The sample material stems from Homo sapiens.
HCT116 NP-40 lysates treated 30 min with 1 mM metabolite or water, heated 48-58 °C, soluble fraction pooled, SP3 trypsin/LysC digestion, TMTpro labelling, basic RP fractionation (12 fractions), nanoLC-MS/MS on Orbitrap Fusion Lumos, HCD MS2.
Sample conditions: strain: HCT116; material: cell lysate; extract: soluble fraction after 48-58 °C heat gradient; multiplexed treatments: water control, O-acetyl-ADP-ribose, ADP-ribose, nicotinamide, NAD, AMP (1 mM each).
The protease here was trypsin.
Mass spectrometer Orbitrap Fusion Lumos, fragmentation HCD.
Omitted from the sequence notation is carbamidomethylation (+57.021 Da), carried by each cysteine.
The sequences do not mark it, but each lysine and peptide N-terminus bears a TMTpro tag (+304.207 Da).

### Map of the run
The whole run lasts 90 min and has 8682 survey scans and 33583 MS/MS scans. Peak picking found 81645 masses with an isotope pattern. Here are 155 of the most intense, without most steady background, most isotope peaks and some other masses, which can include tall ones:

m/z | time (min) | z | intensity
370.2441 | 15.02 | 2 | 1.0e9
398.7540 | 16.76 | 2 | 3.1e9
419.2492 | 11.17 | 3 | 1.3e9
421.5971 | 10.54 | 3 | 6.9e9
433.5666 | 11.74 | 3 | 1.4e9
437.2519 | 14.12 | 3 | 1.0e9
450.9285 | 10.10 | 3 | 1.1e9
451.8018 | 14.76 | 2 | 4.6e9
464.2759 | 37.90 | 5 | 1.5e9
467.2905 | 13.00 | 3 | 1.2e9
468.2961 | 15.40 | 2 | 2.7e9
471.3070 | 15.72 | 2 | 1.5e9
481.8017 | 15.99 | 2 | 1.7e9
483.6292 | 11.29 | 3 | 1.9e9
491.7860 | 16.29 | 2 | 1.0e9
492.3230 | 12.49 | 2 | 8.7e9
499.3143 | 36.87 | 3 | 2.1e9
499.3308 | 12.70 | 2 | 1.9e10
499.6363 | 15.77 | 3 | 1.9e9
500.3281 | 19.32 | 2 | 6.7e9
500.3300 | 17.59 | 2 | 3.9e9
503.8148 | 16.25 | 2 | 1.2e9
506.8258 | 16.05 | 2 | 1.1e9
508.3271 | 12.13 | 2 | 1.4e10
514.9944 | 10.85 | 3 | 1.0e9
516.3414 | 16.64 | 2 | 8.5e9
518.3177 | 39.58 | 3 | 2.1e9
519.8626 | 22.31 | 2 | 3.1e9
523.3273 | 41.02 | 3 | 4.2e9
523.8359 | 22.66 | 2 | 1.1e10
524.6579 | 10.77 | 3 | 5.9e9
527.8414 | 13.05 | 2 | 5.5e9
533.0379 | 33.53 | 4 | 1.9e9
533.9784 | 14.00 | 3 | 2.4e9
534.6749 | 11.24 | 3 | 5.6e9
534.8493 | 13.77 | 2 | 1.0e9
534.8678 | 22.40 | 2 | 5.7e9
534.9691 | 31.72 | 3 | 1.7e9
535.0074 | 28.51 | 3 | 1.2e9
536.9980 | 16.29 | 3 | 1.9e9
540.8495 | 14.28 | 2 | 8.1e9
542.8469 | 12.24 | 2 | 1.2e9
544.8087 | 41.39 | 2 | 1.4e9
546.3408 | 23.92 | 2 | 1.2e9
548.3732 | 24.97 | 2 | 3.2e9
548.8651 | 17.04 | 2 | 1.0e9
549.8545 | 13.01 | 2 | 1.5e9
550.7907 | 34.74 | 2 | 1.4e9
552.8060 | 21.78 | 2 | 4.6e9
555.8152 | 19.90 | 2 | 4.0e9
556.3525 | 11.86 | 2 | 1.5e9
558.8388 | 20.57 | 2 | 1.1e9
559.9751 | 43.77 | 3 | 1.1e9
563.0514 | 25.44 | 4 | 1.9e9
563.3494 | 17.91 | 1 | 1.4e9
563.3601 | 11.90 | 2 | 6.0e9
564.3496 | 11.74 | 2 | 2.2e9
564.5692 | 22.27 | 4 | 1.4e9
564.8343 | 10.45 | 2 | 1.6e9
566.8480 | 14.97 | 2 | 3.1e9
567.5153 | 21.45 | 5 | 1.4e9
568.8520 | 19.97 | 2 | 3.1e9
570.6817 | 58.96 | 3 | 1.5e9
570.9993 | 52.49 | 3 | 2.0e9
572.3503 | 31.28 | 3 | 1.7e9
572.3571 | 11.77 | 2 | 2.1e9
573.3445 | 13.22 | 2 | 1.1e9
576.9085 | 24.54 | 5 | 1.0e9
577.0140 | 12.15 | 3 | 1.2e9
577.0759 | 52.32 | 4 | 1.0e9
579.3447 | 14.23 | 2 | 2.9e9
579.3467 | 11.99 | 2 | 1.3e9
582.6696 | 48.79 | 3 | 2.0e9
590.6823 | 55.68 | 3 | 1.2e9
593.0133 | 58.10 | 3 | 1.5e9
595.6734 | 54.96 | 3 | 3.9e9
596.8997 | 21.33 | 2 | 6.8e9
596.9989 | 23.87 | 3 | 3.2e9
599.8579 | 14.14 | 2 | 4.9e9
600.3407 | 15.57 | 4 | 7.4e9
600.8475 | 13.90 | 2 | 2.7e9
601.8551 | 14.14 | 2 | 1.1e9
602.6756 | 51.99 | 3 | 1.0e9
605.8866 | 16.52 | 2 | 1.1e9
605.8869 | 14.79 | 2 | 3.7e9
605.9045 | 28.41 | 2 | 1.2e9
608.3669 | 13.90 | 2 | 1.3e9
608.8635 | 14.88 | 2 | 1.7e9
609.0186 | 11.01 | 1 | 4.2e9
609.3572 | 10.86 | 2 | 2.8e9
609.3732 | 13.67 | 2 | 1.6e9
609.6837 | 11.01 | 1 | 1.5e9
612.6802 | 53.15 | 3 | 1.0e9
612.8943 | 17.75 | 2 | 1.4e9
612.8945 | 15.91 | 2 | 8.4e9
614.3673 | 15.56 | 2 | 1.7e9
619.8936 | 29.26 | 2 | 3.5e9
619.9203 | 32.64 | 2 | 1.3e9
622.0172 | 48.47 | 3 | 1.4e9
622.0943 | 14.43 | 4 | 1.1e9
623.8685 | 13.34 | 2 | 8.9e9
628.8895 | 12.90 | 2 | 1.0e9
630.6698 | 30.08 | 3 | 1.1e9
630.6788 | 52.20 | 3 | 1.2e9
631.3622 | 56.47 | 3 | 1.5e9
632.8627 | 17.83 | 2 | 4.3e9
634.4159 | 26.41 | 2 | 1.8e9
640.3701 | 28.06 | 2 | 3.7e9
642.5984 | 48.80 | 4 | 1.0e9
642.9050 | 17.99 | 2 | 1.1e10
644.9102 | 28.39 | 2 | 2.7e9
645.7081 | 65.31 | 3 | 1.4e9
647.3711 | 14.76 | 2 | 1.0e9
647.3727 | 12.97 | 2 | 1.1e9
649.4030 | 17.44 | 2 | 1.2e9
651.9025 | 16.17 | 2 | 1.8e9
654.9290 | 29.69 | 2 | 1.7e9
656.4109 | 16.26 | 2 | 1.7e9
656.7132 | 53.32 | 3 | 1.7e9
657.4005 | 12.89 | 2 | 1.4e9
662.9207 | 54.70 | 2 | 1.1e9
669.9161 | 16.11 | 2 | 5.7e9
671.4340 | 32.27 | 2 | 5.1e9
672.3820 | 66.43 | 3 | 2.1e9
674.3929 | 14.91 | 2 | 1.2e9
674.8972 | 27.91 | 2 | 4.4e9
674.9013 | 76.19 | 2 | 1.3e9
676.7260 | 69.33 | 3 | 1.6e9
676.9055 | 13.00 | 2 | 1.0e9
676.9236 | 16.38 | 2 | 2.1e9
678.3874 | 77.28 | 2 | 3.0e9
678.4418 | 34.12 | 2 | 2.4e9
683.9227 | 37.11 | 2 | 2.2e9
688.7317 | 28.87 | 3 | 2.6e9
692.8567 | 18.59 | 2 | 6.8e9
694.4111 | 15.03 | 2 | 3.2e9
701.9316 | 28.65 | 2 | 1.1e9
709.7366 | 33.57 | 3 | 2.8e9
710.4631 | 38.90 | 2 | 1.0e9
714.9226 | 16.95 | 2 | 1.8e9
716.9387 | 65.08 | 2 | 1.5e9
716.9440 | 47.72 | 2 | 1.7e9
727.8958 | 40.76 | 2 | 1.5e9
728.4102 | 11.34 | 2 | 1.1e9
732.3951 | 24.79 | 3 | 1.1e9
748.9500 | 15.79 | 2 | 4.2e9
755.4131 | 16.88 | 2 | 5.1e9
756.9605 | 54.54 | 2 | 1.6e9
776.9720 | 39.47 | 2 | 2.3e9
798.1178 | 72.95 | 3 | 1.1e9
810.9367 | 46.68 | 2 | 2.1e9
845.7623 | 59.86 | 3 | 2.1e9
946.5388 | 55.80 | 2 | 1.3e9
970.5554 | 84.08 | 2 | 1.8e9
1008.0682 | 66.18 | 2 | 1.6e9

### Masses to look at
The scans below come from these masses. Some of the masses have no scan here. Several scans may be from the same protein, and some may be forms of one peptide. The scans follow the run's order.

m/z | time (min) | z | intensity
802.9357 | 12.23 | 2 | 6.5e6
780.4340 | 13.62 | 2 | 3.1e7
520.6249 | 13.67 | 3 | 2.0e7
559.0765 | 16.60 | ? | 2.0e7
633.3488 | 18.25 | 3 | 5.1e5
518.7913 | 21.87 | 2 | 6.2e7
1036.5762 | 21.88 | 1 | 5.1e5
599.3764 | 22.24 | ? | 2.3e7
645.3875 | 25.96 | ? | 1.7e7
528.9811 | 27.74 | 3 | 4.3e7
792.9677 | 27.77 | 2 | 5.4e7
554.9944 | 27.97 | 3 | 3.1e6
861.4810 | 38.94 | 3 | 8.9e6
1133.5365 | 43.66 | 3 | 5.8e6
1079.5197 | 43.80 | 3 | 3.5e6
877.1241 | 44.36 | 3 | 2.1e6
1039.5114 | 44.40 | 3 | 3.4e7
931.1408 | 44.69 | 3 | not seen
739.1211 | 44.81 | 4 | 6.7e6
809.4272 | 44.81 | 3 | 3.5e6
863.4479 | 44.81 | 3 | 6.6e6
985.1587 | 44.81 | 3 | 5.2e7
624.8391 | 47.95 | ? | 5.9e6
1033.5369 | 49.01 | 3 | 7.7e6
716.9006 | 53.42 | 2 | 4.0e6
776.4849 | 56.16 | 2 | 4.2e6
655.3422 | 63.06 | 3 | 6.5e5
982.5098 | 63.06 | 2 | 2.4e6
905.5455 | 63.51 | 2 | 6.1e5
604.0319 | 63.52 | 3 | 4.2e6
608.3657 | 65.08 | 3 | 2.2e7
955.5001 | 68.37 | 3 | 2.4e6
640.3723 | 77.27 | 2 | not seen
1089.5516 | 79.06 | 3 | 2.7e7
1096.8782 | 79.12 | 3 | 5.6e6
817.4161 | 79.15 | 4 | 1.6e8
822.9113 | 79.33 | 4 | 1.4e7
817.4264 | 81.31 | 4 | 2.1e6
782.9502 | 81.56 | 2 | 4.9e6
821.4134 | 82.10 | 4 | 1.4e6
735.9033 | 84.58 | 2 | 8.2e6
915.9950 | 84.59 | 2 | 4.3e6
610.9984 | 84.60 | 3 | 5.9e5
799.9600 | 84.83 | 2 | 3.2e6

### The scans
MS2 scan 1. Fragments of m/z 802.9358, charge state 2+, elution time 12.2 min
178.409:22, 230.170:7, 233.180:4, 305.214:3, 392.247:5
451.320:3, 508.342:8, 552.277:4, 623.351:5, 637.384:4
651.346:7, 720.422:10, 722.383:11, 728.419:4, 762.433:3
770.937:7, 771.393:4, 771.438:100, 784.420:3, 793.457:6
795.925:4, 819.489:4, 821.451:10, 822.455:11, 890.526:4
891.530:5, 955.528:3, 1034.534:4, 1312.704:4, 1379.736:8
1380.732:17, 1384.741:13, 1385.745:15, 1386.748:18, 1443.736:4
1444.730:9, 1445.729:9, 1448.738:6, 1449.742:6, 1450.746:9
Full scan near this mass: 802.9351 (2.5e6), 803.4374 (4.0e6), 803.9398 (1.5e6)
Peak assignments:
451.320,y1
508.342,y2
637.384,y3
784.420,y4
392.247,b1
552.277,b2
651.346,b3
722.383,b4
821.451,b5
720.422,y4-CH4SO
819.489,y5-CH4SO
890.526,y6-CH4SO
623.351,a3
793.457,a5
770.937,precursor-CH4SO(2+)
305.214,tag ion
Likeliest peptide: SCVAVM(+15.99)EGK (very high)
From: Stress-70 protein, mitochondrial (HSPA9, P38646)

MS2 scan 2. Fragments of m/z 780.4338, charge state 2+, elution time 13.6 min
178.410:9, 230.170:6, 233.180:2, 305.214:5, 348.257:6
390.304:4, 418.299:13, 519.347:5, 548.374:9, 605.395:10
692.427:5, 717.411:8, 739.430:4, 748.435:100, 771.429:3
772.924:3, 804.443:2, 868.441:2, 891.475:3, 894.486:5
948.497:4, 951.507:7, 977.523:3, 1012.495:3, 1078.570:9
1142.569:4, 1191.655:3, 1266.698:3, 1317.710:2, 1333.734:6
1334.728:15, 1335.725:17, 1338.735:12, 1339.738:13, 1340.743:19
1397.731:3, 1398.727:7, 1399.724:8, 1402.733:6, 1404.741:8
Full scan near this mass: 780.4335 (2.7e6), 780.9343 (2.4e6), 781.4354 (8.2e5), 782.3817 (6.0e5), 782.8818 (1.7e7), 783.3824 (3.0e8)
Peak assignments:
548.374,y2
605.395,y3
692.427,y4
894.486,y6
1142.569,y8
418.299,b1
519.347,b2
868.441,b5
1012.495,b7
977.523,y7-CH4SO
1078.570,y8-CH4SO
717.411,b4-CH4SO
804.443,b5-CH4SO
891.475,b6-CH4SO
948.497,b7-CH4SO
390.304,a1
748.435,precursor-CH4SO(2+)
771.429,precursor-H2O(2+)
305.214,tag ion
Likeliest peptide: LTM(+15.99)DSSGPK (very high)
From: Stress-70 protein, mitochondrial (HSPA9, P38646)

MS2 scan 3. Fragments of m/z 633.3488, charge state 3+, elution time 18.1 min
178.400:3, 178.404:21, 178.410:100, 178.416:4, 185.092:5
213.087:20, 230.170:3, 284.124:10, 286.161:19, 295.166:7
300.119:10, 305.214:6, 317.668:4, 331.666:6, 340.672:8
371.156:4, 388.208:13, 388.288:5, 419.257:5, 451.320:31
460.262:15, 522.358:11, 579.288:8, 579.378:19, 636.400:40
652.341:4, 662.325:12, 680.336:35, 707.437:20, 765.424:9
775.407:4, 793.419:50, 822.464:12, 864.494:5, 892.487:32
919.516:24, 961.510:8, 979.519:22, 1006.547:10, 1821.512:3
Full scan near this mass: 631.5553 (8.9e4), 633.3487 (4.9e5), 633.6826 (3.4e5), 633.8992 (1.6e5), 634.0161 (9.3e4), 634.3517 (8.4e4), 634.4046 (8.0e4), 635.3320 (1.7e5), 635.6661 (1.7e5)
Peak assignments:
451.320,y1
522.358,y2
579.378,y3
636.400,y4
707.437,y5
822.464,y6
919.516,y7
460.262,y7(2+)
1006.547,y8
419.257,b1
579.288,b2
680.336,b3
793.419,b4
892.487,b5
979.519,b6
662.325,b3-H2O
775.407,b4-H2O
961.510,b6-H2O
652.341,a3
765.424,a4
864.494,a5
185.092,internal SP
213.087,internal PD
284.124,internal PDA
300.119,internal SPD
371.156,internal SPDA
305.214,tag ion
Likeliest peptide: NCTIVSPDAGGAK (very high)
From: Ribose-phosphate pyrophosphokinase 1 (PRPS1, P60891)

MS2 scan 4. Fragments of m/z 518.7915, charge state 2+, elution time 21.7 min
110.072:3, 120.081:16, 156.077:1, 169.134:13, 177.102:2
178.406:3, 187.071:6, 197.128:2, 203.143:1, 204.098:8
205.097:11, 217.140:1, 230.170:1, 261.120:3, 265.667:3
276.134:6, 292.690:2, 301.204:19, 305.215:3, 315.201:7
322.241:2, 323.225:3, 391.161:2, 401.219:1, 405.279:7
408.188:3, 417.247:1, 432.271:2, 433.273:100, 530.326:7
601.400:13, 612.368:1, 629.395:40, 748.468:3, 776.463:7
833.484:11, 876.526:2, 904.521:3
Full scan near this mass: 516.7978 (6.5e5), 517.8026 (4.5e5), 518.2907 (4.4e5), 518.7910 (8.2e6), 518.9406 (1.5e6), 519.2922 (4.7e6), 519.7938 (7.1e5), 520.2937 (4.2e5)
Peak assignments:
204.098,y2
261.120,y3
408.188,y4
433.273,b1
530.326,b2
629.395,b3
776.463,b4
833.484,b5
904.521,b6
187.071,y2-NH3
391.161,y4-NH3
612.368,b3-NH3
405.279,a1
601.400,a3
748.468,a4
876.526,a6
169.134,internal PV-CO
177.102,internal FG-CO
197.128,internal PV
205.097,internal FG
276.134,internal FGA
401.219,internal PVFG
120.081,F immonium
305.215,tag ion
Likeliest peptide: QPVFGAN (very high)
From: WW domain-binding protein 2 (WBP2, Q969T9)

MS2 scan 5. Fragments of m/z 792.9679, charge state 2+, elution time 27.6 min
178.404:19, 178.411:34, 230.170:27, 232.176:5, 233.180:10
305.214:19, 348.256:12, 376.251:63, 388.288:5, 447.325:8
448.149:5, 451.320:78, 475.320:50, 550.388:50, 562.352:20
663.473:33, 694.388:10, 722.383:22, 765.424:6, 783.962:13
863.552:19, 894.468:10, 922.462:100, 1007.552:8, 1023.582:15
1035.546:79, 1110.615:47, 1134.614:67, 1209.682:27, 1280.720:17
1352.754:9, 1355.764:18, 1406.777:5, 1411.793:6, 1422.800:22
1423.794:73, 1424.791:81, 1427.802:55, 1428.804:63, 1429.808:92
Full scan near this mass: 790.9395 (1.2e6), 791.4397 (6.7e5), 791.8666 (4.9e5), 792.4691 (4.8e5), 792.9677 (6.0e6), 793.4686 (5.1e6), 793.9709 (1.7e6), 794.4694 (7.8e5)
Peak assignments:
451.320,y1
550.388,y2
663.473,y3
863.552,y5
1023.582,y6
1110.615,y7
1209.682,y8
376.251,b1
475.320,b2
562.352,b3
722.383,b4
922.462,b6
1035.546,b7
1134.614,b8
348.256,a1
447.325,a2
694.388,a4
894.468,a6
1007.552,a7
783.962,precursor-H2O(2+)
448.149,internal SCAE
305.214,tag ion
Likeliest peptide: AVSCAEIVK (very high)
From: Ribonuclease P protein subunit p25-like protein (RPP25L, Q8N5L8)

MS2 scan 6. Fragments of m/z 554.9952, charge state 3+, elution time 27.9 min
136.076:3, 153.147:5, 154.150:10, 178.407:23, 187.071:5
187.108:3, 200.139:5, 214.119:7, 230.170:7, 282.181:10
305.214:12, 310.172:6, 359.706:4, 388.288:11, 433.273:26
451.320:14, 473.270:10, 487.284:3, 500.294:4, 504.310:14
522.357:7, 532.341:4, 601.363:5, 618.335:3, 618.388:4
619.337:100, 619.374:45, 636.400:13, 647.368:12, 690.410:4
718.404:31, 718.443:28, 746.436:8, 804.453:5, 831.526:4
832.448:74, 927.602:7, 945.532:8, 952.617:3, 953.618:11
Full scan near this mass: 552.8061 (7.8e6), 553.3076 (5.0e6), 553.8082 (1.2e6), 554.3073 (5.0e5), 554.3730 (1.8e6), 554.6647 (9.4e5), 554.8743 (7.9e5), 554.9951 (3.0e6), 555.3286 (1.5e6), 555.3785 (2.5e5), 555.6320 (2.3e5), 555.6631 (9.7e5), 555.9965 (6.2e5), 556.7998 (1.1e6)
Peak assignments:
451.320,y1
522.357,y2
619.374,y3
718.443,y4
831.526,y5
433.273,b1
504.310,b2
619.337,b3
718.404,b4
832.448,b5
945.532,b6
601.363,y3-H2O
487.284,b2-NH3
690.410,a4
804.453,a5
187.071,internal AD
214.119,internal VN
305.214,tag ion
Likeliest peptide: QADVNLVN(-17.03)AK (moderate)
From: D-3-phosphoglycerate dehydrogenase (PHGDH, O43175), if the peptide is right

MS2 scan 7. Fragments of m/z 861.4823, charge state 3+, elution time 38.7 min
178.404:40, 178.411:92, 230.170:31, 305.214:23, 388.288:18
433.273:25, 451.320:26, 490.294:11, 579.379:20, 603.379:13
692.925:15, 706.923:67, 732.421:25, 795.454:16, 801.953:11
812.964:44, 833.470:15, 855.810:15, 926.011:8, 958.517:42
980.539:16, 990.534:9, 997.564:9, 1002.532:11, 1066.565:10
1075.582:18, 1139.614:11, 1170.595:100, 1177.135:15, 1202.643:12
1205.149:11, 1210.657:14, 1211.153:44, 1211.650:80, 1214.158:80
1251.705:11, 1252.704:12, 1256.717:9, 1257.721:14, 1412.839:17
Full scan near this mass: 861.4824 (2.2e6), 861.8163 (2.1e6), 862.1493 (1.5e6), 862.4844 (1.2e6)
Peak assignments:
451.320,y1
579.379,y2
795.454,y4
958.517,y5
1170.595,y7
801.953,y8(2+)
926.011,y10(2+)
990.534,y11(2+)
1075.582,y13(2+)
433.273,b1
490.294,b2
603.379,b3
732.421,b4
833.470,b5
980.539,b6
1412.839,b7
706.923,b7(2+)
812.964,b9(2+)
1002.532,b12(2+)
1066.565,b13(2+)
855.810,precursor-NH3(3+)
305.214,tag ion
Likeliest peptide: QGLETFKPDYSEQK (very high)
From: FMR1-interacting protein NUFIP2 (NUFIP2, Q7Z417)

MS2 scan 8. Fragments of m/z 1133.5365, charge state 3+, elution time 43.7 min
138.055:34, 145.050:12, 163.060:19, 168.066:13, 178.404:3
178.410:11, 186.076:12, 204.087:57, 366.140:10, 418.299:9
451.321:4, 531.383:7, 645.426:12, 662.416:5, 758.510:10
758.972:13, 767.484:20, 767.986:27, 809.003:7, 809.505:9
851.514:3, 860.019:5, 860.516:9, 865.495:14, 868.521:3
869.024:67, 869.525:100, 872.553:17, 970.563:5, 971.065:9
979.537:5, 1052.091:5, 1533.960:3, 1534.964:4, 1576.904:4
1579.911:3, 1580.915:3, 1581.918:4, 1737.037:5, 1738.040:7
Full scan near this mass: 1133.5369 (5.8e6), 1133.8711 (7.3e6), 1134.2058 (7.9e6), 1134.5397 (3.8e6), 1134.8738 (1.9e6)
Peak assignments:
451.321,y1
662.416,y3
418.299,b1
531.383,b2
645.426,b3
758.510,b4
872.553,b5
138.055,HexNAc fragment oxonium
168.066,HexNAc-2H2O oxonium
186.076,HexNAc-H2O oxonium
204.087,HexNAc oxonium
366.140,HexHexNAc oxonium
767.484,Y0(2+)
869.024,Y1(2+)
970.563,Y2(2+)
1533.960,Y0
1737.037,Y1
767.986,Y0(2+) 13C
869.525,Y1(2+) 13C
971.065,Y2(2+) 13C
1534.964,Y0 13C
1738.040,Y1 13C
Likeliest peptide: LLNINPN(+1864.63)K (high)
From: Lysosome-associated membrane glycoprotein 1 (LAMP1, P11279)

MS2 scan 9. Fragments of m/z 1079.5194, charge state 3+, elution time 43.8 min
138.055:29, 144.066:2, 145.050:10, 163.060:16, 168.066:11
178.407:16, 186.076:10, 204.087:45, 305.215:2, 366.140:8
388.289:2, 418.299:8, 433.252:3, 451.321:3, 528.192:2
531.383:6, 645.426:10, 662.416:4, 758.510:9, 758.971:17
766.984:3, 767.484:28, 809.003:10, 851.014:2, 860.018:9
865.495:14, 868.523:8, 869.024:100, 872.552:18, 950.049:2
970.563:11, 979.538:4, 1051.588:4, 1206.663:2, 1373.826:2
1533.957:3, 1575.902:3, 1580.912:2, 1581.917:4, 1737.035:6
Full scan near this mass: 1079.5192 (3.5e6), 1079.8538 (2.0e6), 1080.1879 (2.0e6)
Peak assignments:
451.321,y1
662.416,y3
418.299,b1
531.383,b2
645.426,b3
758.510,b4
872.552,b5
138.055,HexNAc fragment oxonium
144.066,HexNAc fragment oxonium
168.066,HexNAc-2H2O oxonium
186.076,HexNAc-H2O oxonium
204.087,HexNAc oxonium
366.140,HexHexNAc oxonium
528.192,Hex2HexNAc oxonium
767.484,Y0(2+)
869.024,Y1(2+)
970.563,Y2(2+)
1051.588,Y3(2+)
1533.957,Y0
1737.035,Y1
305.215,tag ion
Likeliest peptide: LLNINPN(+1702.58)K (high)
From: Lysosome-associated membrane glycoprotein 1 (LAMP1, P11279)

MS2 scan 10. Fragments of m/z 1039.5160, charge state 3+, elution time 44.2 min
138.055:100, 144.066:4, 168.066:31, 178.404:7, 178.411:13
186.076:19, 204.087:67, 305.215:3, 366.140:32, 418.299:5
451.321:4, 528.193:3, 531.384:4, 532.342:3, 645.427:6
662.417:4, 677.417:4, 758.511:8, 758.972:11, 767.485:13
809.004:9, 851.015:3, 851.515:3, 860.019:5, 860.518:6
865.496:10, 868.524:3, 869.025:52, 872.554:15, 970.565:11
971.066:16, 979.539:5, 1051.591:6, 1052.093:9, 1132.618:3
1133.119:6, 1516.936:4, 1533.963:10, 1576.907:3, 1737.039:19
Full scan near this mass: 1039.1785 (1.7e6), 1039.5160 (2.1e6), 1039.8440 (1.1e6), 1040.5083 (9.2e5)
Peak assignments:
451.321,y1
662.417,y3
418.299,b1
531.384,b2
645.427,b3
758.511,b4
872.554,b5
138.055,HexNAc fragment oxonium
144.066,HexNAc fragment oxonium
168.066,HexNAc-2H2O oxonium
186.076,HexNAc-H2O oxonium
204.087,HexNAc oxonium
366.140,HexHexNAc oxonium
528.193,Hex2HexNAc oxonium
767.485,Y0(2+)
869.025,Y1(2+)
970.565,Y2(2+)
1051.591,Y3(2+)
1132.618,Y4(2+)
1533.963,Y0
1737.039,Y1
305.215,tag ion
971.066,Y2(2+) 13C
1052.093,Y3(2+) 13C
1133.119,Y4(2+) 13C
Likeliest peptide: LLNINPN(+1581.56)K as its M+1 isotope (high)
From: Lysosome-associated membrane glycoprotein 1 (LAMP1, P11279)

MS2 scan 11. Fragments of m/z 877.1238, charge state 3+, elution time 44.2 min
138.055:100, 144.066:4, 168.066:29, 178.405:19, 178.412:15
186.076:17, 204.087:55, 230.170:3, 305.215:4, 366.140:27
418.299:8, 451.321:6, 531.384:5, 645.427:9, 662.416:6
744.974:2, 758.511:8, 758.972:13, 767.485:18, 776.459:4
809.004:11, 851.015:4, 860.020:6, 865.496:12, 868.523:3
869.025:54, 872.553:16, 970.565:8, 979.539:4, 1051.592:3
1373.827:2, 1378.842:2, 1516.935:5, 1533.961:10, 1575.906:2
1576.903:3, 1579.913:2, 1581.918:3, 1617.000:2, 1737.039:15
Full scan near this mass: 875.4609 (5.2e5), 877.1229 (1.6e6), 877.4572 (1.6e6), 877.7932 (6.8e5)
Peak assignments:
451.321,y1
662.416,y3
776.459,y4
418.299,b1
531.384,b2
645.427,b3
758.511,b4
872.553,b5
138.055,HexNAc fragment oxonium
144.066,HexNAc fragment oxonium
168.066,HexNAc-2H2O oxonium
186.076,HexNAc-H2O oxonium
204.087,HexNAc oxonium
366.140,HexHexNAc oxonium
767.485,Y0(2+)
869.025,Y1(2+)
970.565,Y2(2+)
1051.592,Y3(2+)
1533.961,Y0
1737.039,Y1
305.215,tag ion
Likeliest peptide: LLNINPN(+1095.40)K (high)
From: Lysosome-associated membrane glycoprotein 1 (LAMP1, P11279)

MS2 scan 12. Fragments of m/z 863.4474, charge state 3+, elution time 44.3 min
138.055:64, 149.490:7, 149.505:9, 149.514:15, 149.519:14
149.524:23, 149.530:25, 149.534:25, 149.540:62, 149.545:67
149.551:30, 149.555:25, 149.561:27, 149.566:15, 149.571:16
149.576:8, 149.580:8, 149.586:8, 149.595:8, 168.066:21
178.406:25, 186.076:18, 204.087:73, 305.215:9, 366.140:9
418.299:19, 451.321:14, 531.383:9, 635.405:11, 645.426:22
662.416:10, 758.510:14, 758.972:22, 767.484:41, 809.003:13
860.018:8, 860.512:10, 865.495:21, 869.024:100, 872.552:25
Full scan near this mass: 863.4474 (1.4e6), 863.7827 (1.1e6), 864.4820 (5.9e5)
Peak assignments:
451.321,y1
662.416,y3
418.299,b1
531.383,b2
645.426,b3
758.510,b4
872.552,b5
138.055,HexNAc fragment oxonium
168.066,HexNAc-2H2O oxonium
186.076,HexNAc-H2O oxonium
204.087,HexNAc oxonium
366.140,HexHexNAc oxonium
767.484,Y0(2+)
869.024,Y1(2+)
305.215,tag ion
Likeliest peptide: LLNINPN(+1054.37)K (high)
From: Lysosome-associated membrane glycoprotein 1 (LAMP1, P11279)

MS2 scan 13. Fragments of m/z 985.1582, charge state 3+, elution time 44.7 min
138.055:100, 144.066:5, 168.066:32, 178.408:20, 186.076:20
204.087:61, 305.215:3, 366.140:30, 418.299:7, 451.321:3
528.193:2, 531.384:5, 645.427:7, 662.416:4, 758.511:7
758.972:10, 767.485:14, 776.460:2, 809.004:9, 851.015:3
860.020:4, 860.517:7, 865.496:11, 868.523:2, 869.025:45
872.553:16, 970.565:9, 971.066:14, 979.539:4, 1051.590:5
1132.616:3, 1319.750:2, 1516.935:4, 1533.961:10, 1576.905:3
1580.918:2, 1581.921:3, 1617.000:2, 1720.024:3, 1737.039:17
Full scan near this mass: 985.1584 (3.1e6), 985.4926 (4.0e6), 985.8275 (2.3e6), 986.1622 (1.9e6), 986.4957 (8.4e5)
Peak assignments:
451.321,y1
662.416,y3
776.460,y4
418.299,b1
531.384,b2
645.427,b3
758.511,b4
872.553,b5
138.055,HexNAc fragment oxonium
144.066,HexNAc fragment oxonium
168.066,HexNAc-2H2O oxonium
186.076,HexNAc-H2O oxonium
204.087,HexNAc oxonium
366.140,HexHexNAc oxonium
528.193,Hex2HexNAc oxonium
767.485,Y0(2+)
869.025,Y1(2+)
970.565,Y2(2+)
1051.590,Y3(2+)
1132.616,Y4(2+)
1533.961,Y0
1737.039,Y1
305.215,tag ion
971.066,Y2(2+) 13C
Likeliest peptide: LLNINPN(+1419.50)K (high)
From: Lysosome-associated membrane glycoprotein 1 (LAMP1, P11279)

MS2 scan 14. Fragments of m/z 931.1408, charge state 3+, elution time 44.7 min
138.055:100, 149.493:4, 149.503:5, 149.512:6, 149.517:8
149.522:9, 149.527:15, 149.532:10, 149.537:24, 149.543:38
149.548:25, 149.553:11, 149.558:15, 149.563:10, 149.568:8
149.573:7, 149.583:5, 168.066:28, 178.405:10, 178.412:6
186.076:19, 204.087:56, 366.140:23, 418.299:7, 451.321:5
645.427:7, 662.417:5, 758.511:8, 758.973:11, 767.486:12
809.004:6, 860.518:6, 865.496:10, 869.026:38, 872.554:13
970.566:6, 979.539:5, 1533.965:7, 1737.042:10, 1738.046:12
Peak assignments:
451.321,y1
662.417,y3
418.299,b1
645.427,b3
758.511,b4
872.554,b5
138.055,HexNAc fragment oxonium
168.066,HexNAc-2H2O oxonium
186.076,HexNAc-H2O oxonium
204.087,HexNAc oxonium
366.140,HexHexNAc oxonium
767.486,Y0(2+)
869.026,Y1(2+)
970.566,Y2(2+)
1533.965,Y0
1737.042,Y1
1738.046,Y1 13C
Likeliest peptide: LLNINPN(+1257.45)K (high)
From: Lysosome-associated membrane glycoprotein 1 (LAMP1, P11279)

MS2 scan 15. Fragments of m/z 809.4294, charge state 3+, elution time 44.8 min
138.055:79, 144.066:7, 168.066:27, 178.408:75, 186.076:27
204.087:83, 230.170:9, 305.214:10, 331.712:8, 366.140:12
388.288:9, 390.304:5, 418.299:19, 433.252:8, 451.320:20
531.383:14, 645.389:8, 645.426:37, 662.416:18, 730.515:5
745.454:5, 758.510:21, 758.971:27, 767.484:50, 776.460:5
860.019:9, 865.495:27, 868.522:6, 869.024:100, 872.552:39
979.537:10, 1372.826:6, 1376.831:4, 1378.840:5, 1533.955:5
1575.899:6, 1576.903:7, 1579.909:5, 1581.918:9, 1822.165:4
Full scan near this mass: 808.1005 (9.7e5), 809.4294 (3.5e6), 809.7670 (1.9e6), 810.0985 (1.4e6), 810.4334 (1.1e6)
Peak assignments:
451.320,y1
662.416,y3
331.712,y3(2+)
776.460,y4
418.299,b1
531.383,b2
645.426,b3
758.510,b4
872.552,b5
645.389,y3-NH3
390.304,a1
730.515,a4
138.055,HexNAc fragment oxonium
144.066,HexNAc fragment oxonium
168.066,HexNAc-2H2O oxonium
186.076,HexNAc-H2O oxonium
204.087,HexNAc oxonium
366.140,HexHexNAc oxonium
767.484,Y0(2+)
869.024,Y1(2+)
1533.955,Y0
305.214,tag ion
Likeliest peptide: LLNINPN(+892.32)K (high)
From: Lysosome-associated membrane glycoprotein 1 (LAMP1, P11279)

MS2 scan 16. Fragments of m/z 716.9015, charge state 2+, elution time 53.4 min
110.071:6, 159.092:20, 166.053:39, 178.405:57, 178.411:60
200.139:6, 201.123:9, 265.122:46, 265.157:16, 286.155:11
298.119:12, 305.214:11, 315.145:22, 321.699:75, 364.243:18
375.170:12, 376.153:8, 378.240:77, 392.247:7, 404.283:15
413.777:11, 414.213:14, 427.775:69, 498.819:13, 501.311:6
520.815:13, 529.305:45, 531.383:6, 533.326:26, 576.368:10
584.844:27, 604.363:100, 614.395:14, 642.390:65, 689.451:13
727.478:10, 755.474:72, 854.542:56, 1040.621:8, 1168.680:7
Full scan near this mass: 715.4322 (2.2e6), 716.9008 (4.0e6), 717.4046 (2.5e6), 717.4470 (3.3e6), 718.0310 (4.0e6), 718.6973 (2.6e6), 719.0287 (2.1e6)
Peak assignments:
166.053,y1
265.122,y2
392.247,b1
529.305,b2
642.390,b3
755.474,b4
378.240,b4(2+)
854.542,b5
427.775,b5(2+)
1040.621,b6
520.815,b6(2+)
1168.680,b7
584.844,b7(2+)
201.123,y2-CH4SO
375.170,y3-H2O
376.153,y3-NH3
501.311,a2
614.395,a3
727.478,a4
286.155,internal VW
315.145,internal WQ
414.213,internal VWQ
110.071,H immonium
159.092,W immonium
305.214,tag ion
Likeliest peptide: SHLIVWQVM(+15.99) (very high)
From: C-Jun-amino-terminal kinase-interacting protein 4 (SPAG9, O60271)

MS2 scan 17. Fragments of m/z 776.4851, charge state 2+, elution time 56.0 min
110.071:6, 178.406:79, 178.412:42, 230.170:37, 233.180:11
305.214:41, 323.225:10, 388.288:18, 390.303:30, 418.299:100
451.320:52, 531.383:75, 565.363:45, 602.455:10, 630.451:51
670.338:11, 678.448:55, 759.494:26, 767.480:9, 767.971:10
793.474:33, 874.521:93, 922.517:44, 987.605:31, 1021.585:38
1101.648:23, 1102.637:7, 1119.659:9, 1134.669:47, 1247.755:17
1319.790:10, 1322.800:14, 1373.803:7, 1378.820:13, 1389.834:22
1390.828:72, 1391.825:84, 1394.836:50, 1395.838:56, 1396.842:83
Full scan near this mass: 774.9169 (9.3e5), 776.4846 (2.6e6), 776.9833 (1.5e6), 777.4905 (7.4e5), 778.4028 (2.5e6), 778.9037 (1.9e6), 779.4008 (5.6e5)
Peak assignments:
451.320,y1
565.363,y2
678.448,y3
793.474,y4
922.517,y5
1021.585,y6
1134.669,y7
418.299,b1
531.383,b2
630.451,b3
759.494,b4
874.521,b5
987.605,b6
1101.648,b7
390.303,a1
602.455,a3
767.480,precursor-H2O(2+)
767.971,precursor-NH3(2+)
305.214,tag ion
Likeliest peptide: LLVEDINK (very high)
From: Zinc transporter ZIP10 (SLC39A10, Q9ULF5)

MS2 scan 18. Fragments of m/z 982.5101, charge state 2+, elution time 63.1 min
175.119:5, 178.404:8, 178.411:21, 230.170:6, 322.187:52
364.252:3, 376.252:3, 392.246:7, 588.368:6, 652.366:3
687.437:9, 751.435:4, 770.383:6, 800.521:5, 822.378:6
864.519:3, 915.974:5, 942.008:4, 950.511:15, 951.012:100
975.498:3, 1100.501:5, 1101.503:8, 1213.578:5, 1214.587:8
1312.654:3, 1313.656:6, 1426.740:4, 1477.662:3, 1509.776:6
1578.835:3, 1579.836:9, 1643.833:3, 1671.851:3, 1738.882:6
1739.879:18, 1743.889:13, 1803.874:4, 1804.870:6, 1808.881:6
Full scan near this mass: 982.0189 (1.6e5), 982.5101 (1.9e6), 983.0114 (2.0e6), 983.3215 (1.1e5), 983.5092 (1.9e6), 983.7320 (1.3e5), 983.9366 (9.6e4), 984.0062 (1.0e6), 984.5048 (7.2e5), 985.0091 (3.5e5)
Peak assignments:
175.119,y1
322.187,y2
770.383,y6
1100.501,y10
1213.578,y11
1312.654,y12
392.246,b1
652.366,b3
751.435,b4
864.519,b5
588.368,b3-CH4SO
687.437,b4-CH4SO
800.521,b5-CH4SO
1578.835,b13-CH4SO
364.252,a1
950.511,precursor-CH4SO(2+)
Likeliest peptide: SM(+15.99)LVISGGEGYIDFR (very high)
From: C-Jun-amino-terminal kinase-interacting protein 4 (SPAG9, O60271)

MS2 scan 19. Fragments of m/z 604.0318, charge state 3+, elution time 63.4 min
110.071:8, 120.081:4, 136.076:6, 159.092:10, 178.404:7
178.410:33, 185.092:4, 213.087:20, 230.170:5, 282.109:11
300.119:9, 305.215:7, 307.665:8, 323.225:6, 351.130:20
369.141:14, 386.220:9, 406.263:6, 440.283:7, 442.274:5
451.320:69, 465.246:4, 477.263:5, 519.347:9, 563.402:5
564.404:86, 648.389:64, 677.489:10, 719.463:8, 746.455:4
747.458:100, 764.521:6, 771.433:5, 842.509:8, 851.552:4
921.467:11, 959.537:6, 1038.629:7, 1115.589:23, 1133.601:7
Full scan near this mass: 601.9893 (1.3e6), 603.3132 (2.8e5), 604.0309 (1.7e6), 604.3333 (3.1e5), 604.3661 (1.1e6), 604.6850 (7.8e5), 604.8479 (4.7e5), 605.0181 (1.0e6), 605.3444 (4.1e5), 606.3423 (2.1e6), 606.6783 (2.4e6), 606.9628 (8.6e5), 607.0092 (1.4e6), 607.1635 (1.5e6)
Peak assignments:
451.320,y1
564.404,y2
677.489,y3
764.521,y4
851.552,y5
406.263,b1
519.347,b2
648.389,b3
747.458,b4
959.537,b6
1133.601,b8
1115.589,b8-H2O
719.463,a4
185.092,internal PD-CO
213.087,internal PD
282.109,internal PDS-H2O
300.119,internal PDS
305.215,tag ion
Likeliest peptide: TIEVPDSSILK (very high)
From: DENN domain-containing protein 10 (DENND10, Q8TCE6)

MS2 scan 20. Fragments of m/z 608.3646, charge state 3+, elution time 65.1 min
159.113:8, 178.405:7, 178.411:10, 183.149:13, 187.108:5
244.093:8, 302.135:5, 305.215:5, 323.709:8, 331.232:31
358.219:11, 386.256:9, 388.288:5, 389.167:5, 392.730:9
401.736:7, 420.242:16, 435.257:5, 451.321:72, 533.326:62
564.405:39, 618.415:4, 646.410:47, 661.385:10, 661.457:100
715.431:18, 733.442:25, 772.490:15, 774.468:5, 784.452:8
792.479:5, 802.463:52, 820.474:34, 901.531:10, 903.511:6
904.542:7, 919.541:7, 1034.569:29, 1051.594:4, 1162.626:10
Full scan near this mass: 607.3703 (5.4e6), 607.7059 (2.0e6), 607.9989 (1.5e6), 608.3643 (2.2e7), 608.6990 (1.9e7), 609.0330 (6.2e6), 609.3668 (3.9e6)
Peak assignments:
451.321,y1
564.405,y2
661.457,y3
331.232,y3(2+)
904.542,y5
420.242,b1
533.326,b2
646.410,b3
733.442,b4
820.474,b5
919.541,b6
1034.569,b7
1162.626,b8
772.490,y4-NH3
715.431,b4-H2O
802.463,b5-H2O
901.531,b6-H2O
618.415,a3
792.479,a5
159.113,internal SV-CO
187.108,internal SV
244.093,internal DQ
302.135,internal SVD
389.167,internal SSVD
305.215,tag ion
Likeliest peptide: DLLSSVDQPLK (very high)
From: F-actin-capping protein subunit beta (CAPZB, P47756)

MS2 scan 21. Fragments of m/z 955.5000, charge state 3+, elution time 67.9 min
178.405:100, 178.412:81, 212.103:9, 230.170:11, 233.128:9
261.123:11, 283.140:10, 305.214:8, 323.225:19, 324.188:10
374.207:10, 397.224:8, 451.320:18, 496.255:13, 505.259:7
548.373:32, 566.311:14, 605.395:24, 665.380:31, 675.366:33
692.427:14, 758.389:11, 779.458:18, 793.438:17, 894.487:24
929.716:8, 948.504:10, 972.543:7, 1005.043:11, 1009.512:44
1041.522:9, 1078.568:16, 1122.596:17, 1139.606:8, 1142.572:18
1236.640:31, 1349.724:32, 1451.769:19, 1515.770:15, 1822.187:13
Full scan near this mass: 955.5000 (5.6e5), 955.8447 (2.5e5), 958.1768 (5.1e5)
Compared with scan 2, this peptide measures about 1304.63 Da heavier. The peaks in common include scan 2's y2, y3, y4 and y8.
Peak assignments:
451.320,y1
548.373,y2
605.395,y3
692.427,y4
779.458,y5
1041.522,y7
1142.572,y8
1515.770,y11
758.389,y11(2+)
566.311,b3
665.380,b4
793.438,b5
894.487,b6
1009.512,b7
1122.596,b8
1236.640,b9
1349.724,b10
1078.568,y8-CH4SO
1451.769,y11-CH4SO
233.128,internal PY-CO
261.123,internal PY
374.207,internal LPY
305.214,tag ion
Likeliest peptide: SSSVQTDINLPYLTM(+15.99)DSSGPK (very high)
From: Stress-70 protein, mitochondrial (HSPA9, P38646)

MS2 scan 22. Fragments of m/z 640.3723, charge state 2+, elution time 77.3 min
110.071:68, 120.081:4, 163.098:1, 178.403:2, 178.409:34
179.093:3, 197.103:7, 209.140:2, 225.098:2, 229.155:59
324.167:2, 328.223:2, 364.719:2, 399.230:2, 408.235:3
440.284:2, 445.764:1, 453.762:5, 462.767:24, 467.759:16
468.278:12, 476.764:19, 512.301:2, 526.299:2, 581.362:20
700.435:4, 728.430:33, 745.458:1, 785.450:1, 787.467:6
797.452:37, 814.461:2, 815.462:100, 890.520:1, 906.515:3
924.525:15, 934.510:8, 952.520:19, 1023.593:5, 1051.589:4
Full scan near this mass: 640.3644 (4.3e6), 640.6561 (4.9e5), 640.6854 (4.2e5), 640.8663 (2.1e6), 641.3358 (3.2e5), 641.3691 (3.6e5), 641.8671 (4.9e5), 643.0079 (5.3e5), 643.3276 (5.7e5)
Peak assignments:
229.155,y2
328.223,y3
468.278,b1
581.362,b2
728.430,b3
815.462,b4
952.520,b5
476.764,b5(2+)
1051.589,b6
526.299,b6(2+)
797.452,b4-H2O
934.510,b5-H2O
467.759,b5-H2O(2+)
440.284,a1
700.435,a3
787.467,a4
924.525,a5
1023.593,a6
197.103,internal SH-CO
225.098,internal SH
324.167,internal SHV
110.071,H immonium
120.081,F immonium
Likeliest peptide: YLFSHVPL (very high)
From: Ribose-phosphate pyrophosphokinase 1 (PRPS1, P60891) (or a close relative)

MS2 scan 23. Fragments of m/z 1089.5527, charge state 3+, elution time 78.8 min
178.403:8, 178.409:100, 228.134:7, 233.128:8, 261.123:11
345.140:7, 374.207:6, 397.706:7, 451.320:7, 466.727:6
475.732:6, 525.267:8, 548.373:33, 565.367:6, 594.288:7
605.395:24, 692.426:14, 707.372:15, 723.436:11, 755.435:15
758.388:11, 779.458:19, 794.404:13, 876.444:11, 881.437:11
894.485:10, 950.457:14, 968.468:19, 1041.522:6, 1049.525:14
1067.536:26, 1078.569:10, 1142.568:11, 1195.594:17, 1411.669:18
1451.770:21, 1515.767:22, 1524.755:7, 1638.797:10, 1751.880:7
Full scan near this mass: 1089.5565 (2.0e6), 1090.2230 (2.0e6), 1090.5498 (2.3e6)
Compared with scan 21, this peptide measures about 402.16 Da heavier. Shared peaks include scan 21's y2, y3, y4, y5, y7, y8, y11 and y11(2+). Shifted by that mass: scan 21's b3 to 968.468 (b6 here), b4 to 1067.536 (b7 here), b5 to 1195.594 (b8 here), b7 to 1411.669 (b10 here), b8 to 1524.755 (b11 here).
Peak assignments:
451.320,y1
548.373,y2
605.395,y3
692.426,y4
779.458,y5
894.485,y6
1041.522,y7
1142.568,y8
1515.767,y11
758.388,y11(2+)
594.288,b2
707.372,b3
794.404,b4
881.437,b5
968.468,b6
1067.536,b7
1195.594,b8
1411.669,b10
1524.755,b11
1638.797,b12
1751.880,b13
1078.569,y8-CH4SO
1451.770,y11-CH4SO
950.457,b6-H2O
1049.525,b7-H2O
228.134,internal VQ
233.128,internal PY-CO
261.123,internal PY
345.140,internal QTD
374.207,internal LPY
Likeliest peptide: CELSSSVQTDINLPYLTM(+15.99)DSSGPK (very high)
From: Stress-70 protein, mitochondrial (HSPA9, P38646)

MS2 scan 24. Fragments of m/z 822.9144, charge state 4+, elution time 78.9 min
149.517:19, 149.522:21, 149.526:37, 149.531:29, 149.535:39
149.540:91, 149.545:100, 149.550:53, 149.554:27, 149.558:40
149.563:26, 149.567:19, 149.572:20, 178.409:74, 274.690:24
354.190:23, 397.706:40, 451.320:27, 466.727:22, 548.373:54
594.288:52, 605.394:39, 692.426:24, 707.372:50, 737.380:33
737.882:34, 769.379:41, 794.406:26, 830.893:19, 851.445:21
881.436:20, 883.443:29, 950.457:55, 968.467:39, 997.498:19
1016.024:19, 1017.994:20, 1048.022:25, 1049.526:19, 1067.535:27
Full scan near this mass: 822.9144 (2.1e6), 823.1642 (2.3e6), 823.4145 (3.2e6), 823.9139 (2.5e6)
Peak assignments:
451.320,y1
548.373,y2
274.690,y2(2+)
605.394,y3
692.426,y4
769.379,y11(2+)
594.288,b2
707.372,b3
794.406,b4
881.436,b5
968.467,b6
1067.535,b7
737.380,y11-CH4SO(2+)
950.457,b6-H2O
1049.526,b7-H2O
737.882,y11-CH4SO(2+) 13C
Likeliest peptide: CELSSSVQTDINLPYLTM(+15.99)DSSGPK + a sodium ion in place of a proton (+21.982 Da) (site open) (low)
From: Stress-70 protein, mitochondrial (HSPA9, P38646), if the peptide is right

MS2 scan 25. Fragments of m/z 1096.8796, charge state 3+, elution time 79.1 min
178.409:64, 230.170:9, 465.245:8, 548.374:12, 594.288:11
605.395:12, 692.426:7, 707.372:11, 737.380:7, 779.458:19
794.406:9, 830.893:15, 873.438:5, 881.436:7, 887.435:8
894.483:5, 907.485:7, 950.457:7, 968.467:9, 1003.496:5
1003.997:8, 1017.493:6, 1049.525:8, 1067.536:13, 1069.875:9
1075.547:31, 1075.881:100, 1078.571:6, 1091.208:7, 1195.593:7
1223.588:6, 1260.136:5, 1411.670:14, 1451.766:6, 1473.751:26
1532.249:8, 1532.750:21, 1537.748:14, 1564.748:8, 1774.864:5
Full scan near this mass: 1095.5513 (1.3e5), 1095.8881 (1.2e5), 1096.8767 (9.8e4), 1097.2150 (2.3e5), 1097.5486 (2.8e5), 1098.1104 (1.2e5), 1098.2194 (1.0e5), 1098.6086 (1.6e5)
Peak assignments: -
Likeliest peptide: not identified

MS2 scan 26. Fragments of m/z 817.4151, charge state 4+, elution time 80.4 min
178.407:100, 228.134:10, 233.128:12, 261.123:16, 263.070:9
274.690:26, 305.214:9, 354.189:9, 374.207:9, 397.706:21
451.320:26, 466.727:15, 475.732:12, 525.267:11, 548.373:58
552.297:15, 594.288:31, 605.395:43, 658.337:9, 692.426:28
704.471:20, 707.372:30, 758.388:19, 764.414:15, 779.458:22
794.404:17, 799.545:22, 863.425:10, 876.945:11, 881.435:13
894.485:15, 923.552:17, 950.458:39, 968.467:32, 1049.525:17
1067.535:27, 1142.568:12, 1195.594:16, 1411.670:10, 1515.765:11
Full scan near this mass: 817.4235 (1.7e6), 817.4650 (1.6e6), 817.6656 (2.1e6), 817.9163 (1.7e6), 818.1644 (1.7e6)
Same neutral mass as scan 23, in a different charge state, but 2 min later. Recurring here: scan 23's y2, y3, y4, y5, y6, y8, y11 and y11(2+).
Peak assignments:
451.320,y1
548.373,y2
274.690,y2(2+)
605.395,y3
692.426,y4
779.458,y5
894.485,y6
1142.568,y8
1515.765,y11
758.388,y11(2+)
594.288,b2
707.372,b3
794.404,b4
881.435,b5
968.467,b6
1067.535,b7
1195.594,b8
1411.670,b10
863.425,b5-H2O
950.458,b6-H2O
1049.525,b7-H2O
228.134,internal VQ
233.128,internal PY-CO
261.123,internal PY
263.070,internal M(+15.99)D
374.207,internal LPY
305.214,tag ion
Likeliest peptide: CELSSSVQTDINLPYLTM(+15.99)DSSGPK (very high)
From: Stress-70 protein, mitochondrial (HSPA9, P38646)

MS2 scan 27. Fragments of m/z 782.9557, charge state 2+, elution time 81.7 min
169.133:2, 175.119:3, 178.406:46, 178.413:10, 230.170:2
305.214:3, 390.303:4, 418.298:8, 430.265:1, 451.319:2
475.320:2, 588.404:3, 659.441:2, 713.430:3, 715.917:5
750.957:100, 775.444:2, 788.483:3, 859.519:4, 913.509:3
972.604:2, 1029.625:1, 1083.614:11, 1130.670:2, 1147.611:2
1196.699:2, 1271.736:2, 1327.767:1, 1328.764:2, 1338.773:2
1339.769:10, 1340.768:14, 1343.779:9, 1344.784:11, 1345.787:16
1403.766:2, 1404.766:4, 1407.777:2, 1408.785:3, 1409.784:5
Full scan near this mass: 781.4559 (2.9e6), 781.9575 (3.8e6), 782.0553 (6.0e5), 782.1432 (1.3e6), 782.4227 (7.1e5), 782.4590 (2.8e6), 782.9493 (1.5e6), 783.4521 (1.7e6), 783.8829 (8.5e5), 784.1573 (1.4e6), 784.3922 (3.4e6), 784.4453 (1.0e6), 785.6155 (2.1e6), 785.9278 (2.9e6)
Peak assignments:
175.119,y1
1147.611,y11
418.298,b1
475.320,b2
588.404,b3
659.441,b4
788.483,b5
859.519,b6
972.604,b7
1029.625,b8
1130.670,b9
713.430,y7-CH4SO
913.509,y9-CH4SO
1083.614,y11-CH4SO
390.303,a1
750.957,precursor-CH4SO(2+)
305.214,tag ion
Likeliest peptide: IGLAEALGTLM(+15.99)R (high)
From: D-3-phosphoglycerate dehydrogenase (PHGDH, O43175)

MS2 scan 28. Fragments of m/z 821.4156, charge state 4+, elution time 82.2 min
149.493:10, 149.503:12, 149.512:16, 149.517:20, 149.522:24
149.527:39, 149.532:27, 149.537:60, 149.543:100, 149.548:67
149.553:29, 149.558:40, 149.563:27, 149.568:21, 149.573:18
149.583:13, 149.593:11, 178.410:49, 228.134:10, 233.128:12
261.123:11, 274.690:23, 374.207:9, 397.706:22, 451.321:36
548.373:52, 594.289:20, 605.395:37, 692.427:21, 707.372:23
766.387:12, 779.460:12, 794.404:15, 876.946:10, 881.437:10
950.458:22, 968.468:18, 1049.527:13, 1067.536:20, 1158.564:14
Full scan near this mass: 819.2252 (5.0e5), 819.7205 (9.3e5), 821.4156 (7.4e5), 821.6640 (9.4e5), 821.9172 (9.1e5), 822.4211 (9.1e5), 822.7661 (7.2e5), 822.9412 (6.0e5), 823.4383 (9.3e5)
Against scan 23, the neutral mass is about 16.00 Da heavier. The peaks in common include that scan's b5, b6, b7, y1, y2, y3, y4 and y5. Moved by the same mass, divided by the ion's charge: that scan's y8 to 1158.564, y11(2+) to 766.387.
Peak assignments:
451.321,y1
548.373,y2
274.690,y2(2+)
605.395,y3
692.427,y4
779.460,y5
1158.564,y8
766.387,y11(2+)
594.289,b2
707.372,b3
794.404,b4
881.437,b5
968.468,b6
1067.536,b7
950.458,b6-H2O
1049.527,b7-H2O
374.207,internal LPY
Likeliest peptide: CELSSSVQTDINLPYLTM(+31.99)DSSGPK (high)
From: Stress-70 protein, mitochondrial (HSPA9, P38646)

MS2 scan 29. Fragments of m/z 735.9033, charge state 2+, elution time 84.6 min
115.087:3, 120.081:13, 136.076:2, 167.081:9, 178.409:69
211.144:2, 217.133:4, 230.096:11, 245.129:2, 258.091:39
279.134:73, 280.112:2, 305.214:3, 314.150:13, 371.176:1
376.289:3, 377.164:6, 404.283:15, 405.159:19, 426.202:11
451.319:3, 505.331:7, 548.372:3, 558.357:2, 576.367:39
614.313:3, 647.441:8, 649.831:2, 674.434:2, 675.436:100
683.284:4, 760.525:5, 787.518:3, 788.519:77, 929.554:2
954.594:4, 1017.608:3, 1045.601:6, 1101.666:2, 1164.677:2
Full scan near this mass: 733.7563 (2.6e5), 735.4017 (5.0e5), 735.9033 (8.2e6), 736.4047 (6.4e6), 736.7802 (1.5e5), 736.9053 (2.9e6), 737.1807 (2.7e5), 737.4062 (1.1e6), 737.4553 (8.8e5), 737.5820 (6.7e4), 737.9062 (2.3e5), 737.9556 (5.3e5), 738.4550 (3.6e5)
Peak assignments:
279.134,y2
426.202,y3
683.284,y5
404.283,b1
505.331,b2
576.367,b3
675.436,b4
788.519,b5
1045.601,b7
558.357,b3-H2O
376.289,a1
548.372,a3
647.441,a4
760.525,a5
1017.608,a7
211.144,internal IP
217.133,internal FP-CO
230.096,internal PC-CO
245.129,internal FP
258.091,internal PC
371.176,internal IPC
405.159,internal PCF
120.081,F immonium
136.076,Y immonium
305.214,tag ion
Likeliest peptide: VTAVIPCFPY (very high)
From: Ribose-phosphate pyrophosphokinase 1 (PRPS1, P60891) (or a close relative)

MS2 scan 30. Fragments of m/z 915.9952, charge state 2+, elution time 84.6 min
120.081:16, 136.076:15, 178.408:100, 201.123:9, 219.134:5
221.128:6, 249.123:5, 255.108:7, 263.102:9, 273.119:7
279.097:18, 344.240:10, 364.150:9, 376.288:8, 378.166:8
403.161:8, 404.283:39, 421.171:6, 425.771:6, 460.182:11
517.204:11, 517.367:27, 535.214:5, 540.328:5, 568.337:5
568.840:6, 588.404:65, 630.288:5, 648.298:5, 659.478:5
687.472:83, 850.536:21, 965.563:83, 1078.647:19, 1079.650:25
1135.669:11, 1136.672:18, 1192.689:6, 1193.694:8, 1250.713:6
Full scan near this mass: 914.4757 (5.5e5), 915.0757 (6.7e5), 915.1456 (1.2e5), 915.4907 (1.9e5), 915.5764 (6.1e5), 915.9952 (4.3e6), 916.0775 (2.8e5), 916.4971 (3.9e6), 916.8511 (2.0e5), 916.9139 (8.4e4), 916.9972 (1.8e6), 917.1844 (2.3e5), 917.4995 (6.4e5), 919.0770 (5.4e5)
Peak assignments:
219.134,y2
404.283,b1
517.367,b2
588.404,b3
687.472,b4
850.536,b5
965.563,b6
1078.647,b7
1135.669,b8
1192.689,b9
201.123,y2-H2O
376.288,a1
659.478,a4
221.128,internal TF-CO
249.123,internal TF
263.102,internal FD
273.119,internal GGGT
279.097,internal YD
364.150,internal TFD
378.166,internal VYD
421.171,internal GTFD
120.081,F immonium
136.076,Y immonium
1079.650,b7 13C
1193.694,b9 13C
Likeliest peptide: VIAVYDLGGGTFDIS (very high)
From: Stress-70 protein, mitochondrial (HSPA9, P38646)

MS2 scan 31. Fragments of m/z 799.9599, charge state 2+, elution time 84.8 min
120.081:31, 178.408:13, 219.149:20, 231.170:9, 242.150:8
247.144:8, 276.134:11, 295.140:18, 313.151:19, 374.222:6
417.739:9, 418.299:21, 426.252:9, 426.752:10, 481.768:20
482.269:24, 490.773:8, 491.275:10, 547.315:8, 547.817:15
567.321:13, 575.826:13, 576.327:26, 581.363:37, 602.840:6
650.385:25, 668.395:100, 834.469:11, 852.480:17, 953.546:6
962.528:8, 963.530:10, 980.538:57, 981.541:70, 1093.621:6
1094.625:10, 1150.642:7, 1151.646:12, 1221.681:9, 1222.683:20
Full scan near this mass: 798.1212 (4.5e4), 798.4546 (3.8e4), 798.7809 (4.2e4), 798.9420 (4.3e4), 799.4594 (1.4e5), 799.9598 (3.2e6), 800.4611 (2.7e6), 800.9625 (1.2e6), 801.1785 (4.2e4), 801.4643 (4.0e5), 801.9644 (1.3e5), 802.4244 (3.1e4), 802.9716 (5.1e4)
Peak assignments:
231.170,y2
834.469,y8
418.299,b1
581.363,b2
668.395,b3
852.480,b5
980.538,b6
1093.621,b7
1150.642,b8
1221.681,b9
650.385,b3-H2O
962.528,b6-H2O
219.149,internal FV-CO
242.150,internal QI
247.144,internal FV
276.134,internal GAF
295.140,internal PSQ-H2O
313.151,internal PSQ
120.081,F immonium
981.541,b6 13C
Likeliest peptide: LYSPSQIGAFVL (very high)
From: Stress-70 protein, mitochondrial (HSPA9, P38646)

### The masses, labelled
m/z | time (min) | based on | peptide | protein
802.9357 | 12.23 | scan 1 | SCVAVM(+15.99)EGK | HSPA9
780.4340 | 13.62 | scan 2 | LTM(+15.99)DSSGPK | HSPA9
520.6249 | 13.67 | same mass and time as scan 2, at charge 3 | LTM(+15.99)DSSGPK | HSPA9
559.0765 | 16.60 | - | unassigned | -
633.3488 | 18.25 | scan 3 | NCTIVSPDAGGAK | PRPS1
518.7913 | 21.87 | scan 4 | QPVFGAN | WBP2
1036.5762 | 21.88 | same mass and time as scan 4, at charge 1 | QPVFGAN | WBP2
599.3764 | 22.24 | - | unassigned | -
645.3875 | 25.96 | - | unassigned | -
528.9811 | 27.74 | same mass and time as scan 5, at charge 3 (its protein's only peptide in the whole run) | AVSCAEIVK | RPP25L (rests on one peptide)
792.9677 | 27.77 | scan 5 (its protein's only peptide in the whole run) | AVSCAEIVK | RPP25L (rests on one peptide)
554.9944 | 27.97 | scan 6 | QADVNLVN(-17.03)AK (uncertain) | PHGDH, if the peptide is right
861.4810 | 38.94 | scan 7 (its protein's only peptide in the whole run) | QGLETFKPDYSEQK | NUFIP2 (rests on one peptide)
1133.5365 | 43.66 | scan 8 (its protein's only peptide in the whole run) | LLNINPN(+1864.63)K | LAMP1 (rests on one peptide)
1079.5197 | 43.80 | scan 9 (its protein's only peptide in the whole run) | LLNINPN(+1702.58)K | LAMP1 (rests on one peptide)
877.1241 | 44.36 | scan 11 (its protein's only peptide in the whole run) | LLNINPN(+1095.40)K | LAMP1 (rests on one peptide)
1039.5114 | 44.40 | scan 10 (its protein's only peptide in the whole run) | LLNINPN(+1581.56)K as its M+1 isotope | LAMP1 (rests on one peptide)
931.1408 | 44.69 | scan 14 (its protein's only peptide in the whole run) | LLNINPN(+1257.45)K | LAMP1 (rests on one peptide)
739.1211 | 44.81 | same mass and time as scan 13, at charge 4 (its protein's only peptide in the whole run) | LLNINPN(+1419.50)K | LAMP1 (rests on one peptide)
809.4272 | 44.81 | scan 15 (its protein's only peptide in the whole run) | LLNINPN(+892.32)K | LAMP1 (rests on one peptide)
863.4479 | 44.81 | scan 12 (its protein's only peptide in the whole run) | LLNINPN(+1054.37)K | LAMP1 (rests on one peptide)
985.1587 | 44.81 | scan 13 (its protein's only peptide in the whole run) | LLNINPN(+1419.50)K | LAMP1 (rests on one peptide)
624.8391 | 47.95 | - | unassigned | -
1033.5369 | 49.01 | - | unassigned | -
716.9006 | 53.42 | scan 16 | SHLIVWQVM(+15.99) | SPAG9
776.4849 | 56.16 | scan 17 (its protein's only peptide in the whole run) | LLVEDINK | SLC39A10 (rests on one peptide)
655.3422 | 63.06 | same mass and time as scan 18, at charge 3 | SM(+15.99)LVISGGEGYIDFR | SPAG9
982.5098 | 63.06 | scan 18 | SM(+15.99)LVISGGEGYIDFR | SPAG9
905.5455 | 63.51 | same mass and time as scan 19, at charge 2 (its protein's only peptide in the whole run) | TIEVPDSSILK | DENND10 (rests on one peptide)
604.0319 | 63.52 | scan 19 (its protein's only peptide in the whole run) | TIEVPDSSILK | DENND10 (rests on one peptide)
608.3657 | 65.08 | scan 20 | DLLSSVDQPLK | CAPZB
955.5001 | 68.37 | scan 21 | SSSVQTDINLPYLTM(+15.99)DSSGPK | HSPA9
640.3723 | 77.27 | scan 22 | YLFSHVPL | PRPS1 (or a close relative)
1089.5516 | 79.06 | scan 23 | CELSSSVQTDINLPYLTM(+15.99)DSSGPK | HSPA9
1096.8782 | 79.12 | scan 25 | unassigned | -
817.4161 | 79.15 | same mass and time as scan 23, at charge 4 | CELSSSVQTDINLPYLTM(+15.99)DSSGPK | HSPA9
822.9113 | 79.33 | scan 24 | CELSSSVQTDINLPYLTM(+15.99)DSSGPK, carrying a sodium ion in place of a proton (+21.982 Da) at an undetermined site (only a guess) | HSPA9, if the peptide is right
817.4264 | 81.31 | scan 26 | CELSSSVQTDINLPYLTM(+15.99)DSSGPK | HSPA9
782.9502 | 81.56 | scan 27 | IGLAEALGTLM(+15.99)R | PHGDH
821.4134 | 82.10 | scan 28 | CELSSSVQTDINLPYLTM(+31.99)DSSGPK | HSPA9
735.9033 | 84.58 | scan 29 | VTAVIPCFPY | PRPS1 (or a close relative)
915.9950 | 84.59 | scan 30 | VIAVYDLGGGTFDIS | HSPA9
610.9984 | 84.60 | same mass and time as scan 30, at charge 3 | VIAVYDLGGGTFDIS | HSPA9
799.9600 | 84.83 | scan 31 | LYSPSQIGAFVL | HSPA9

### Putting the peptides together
- Scans 1, 2, 21, 23, 26, 28, 30 and 31: 6 peptides of Stress-70 protein, mitochondrial (HSPA9, P38646). These scans cover residues 65-73, 160-171, 239-253 and 317-340 of its 679 residues. Scan 24 may belong here too.
- Scans 3, 22 and 29: 3 peptides of Ribose-phosphate pyrophosphokinase 1 (PRPS1, P60891). These scans cover residues 85-94, 164-176 and 311-318 of its 318 residues. 2 of the peptides could also come from a close relative.
- Scans 16 and 18: 2 peptides of C-Jun-amino-terminal kinase-interacting protein 4 (SPAG9, O60271). These scans cover residues 1268-1282 and 1309-1317 of its 1321 residues.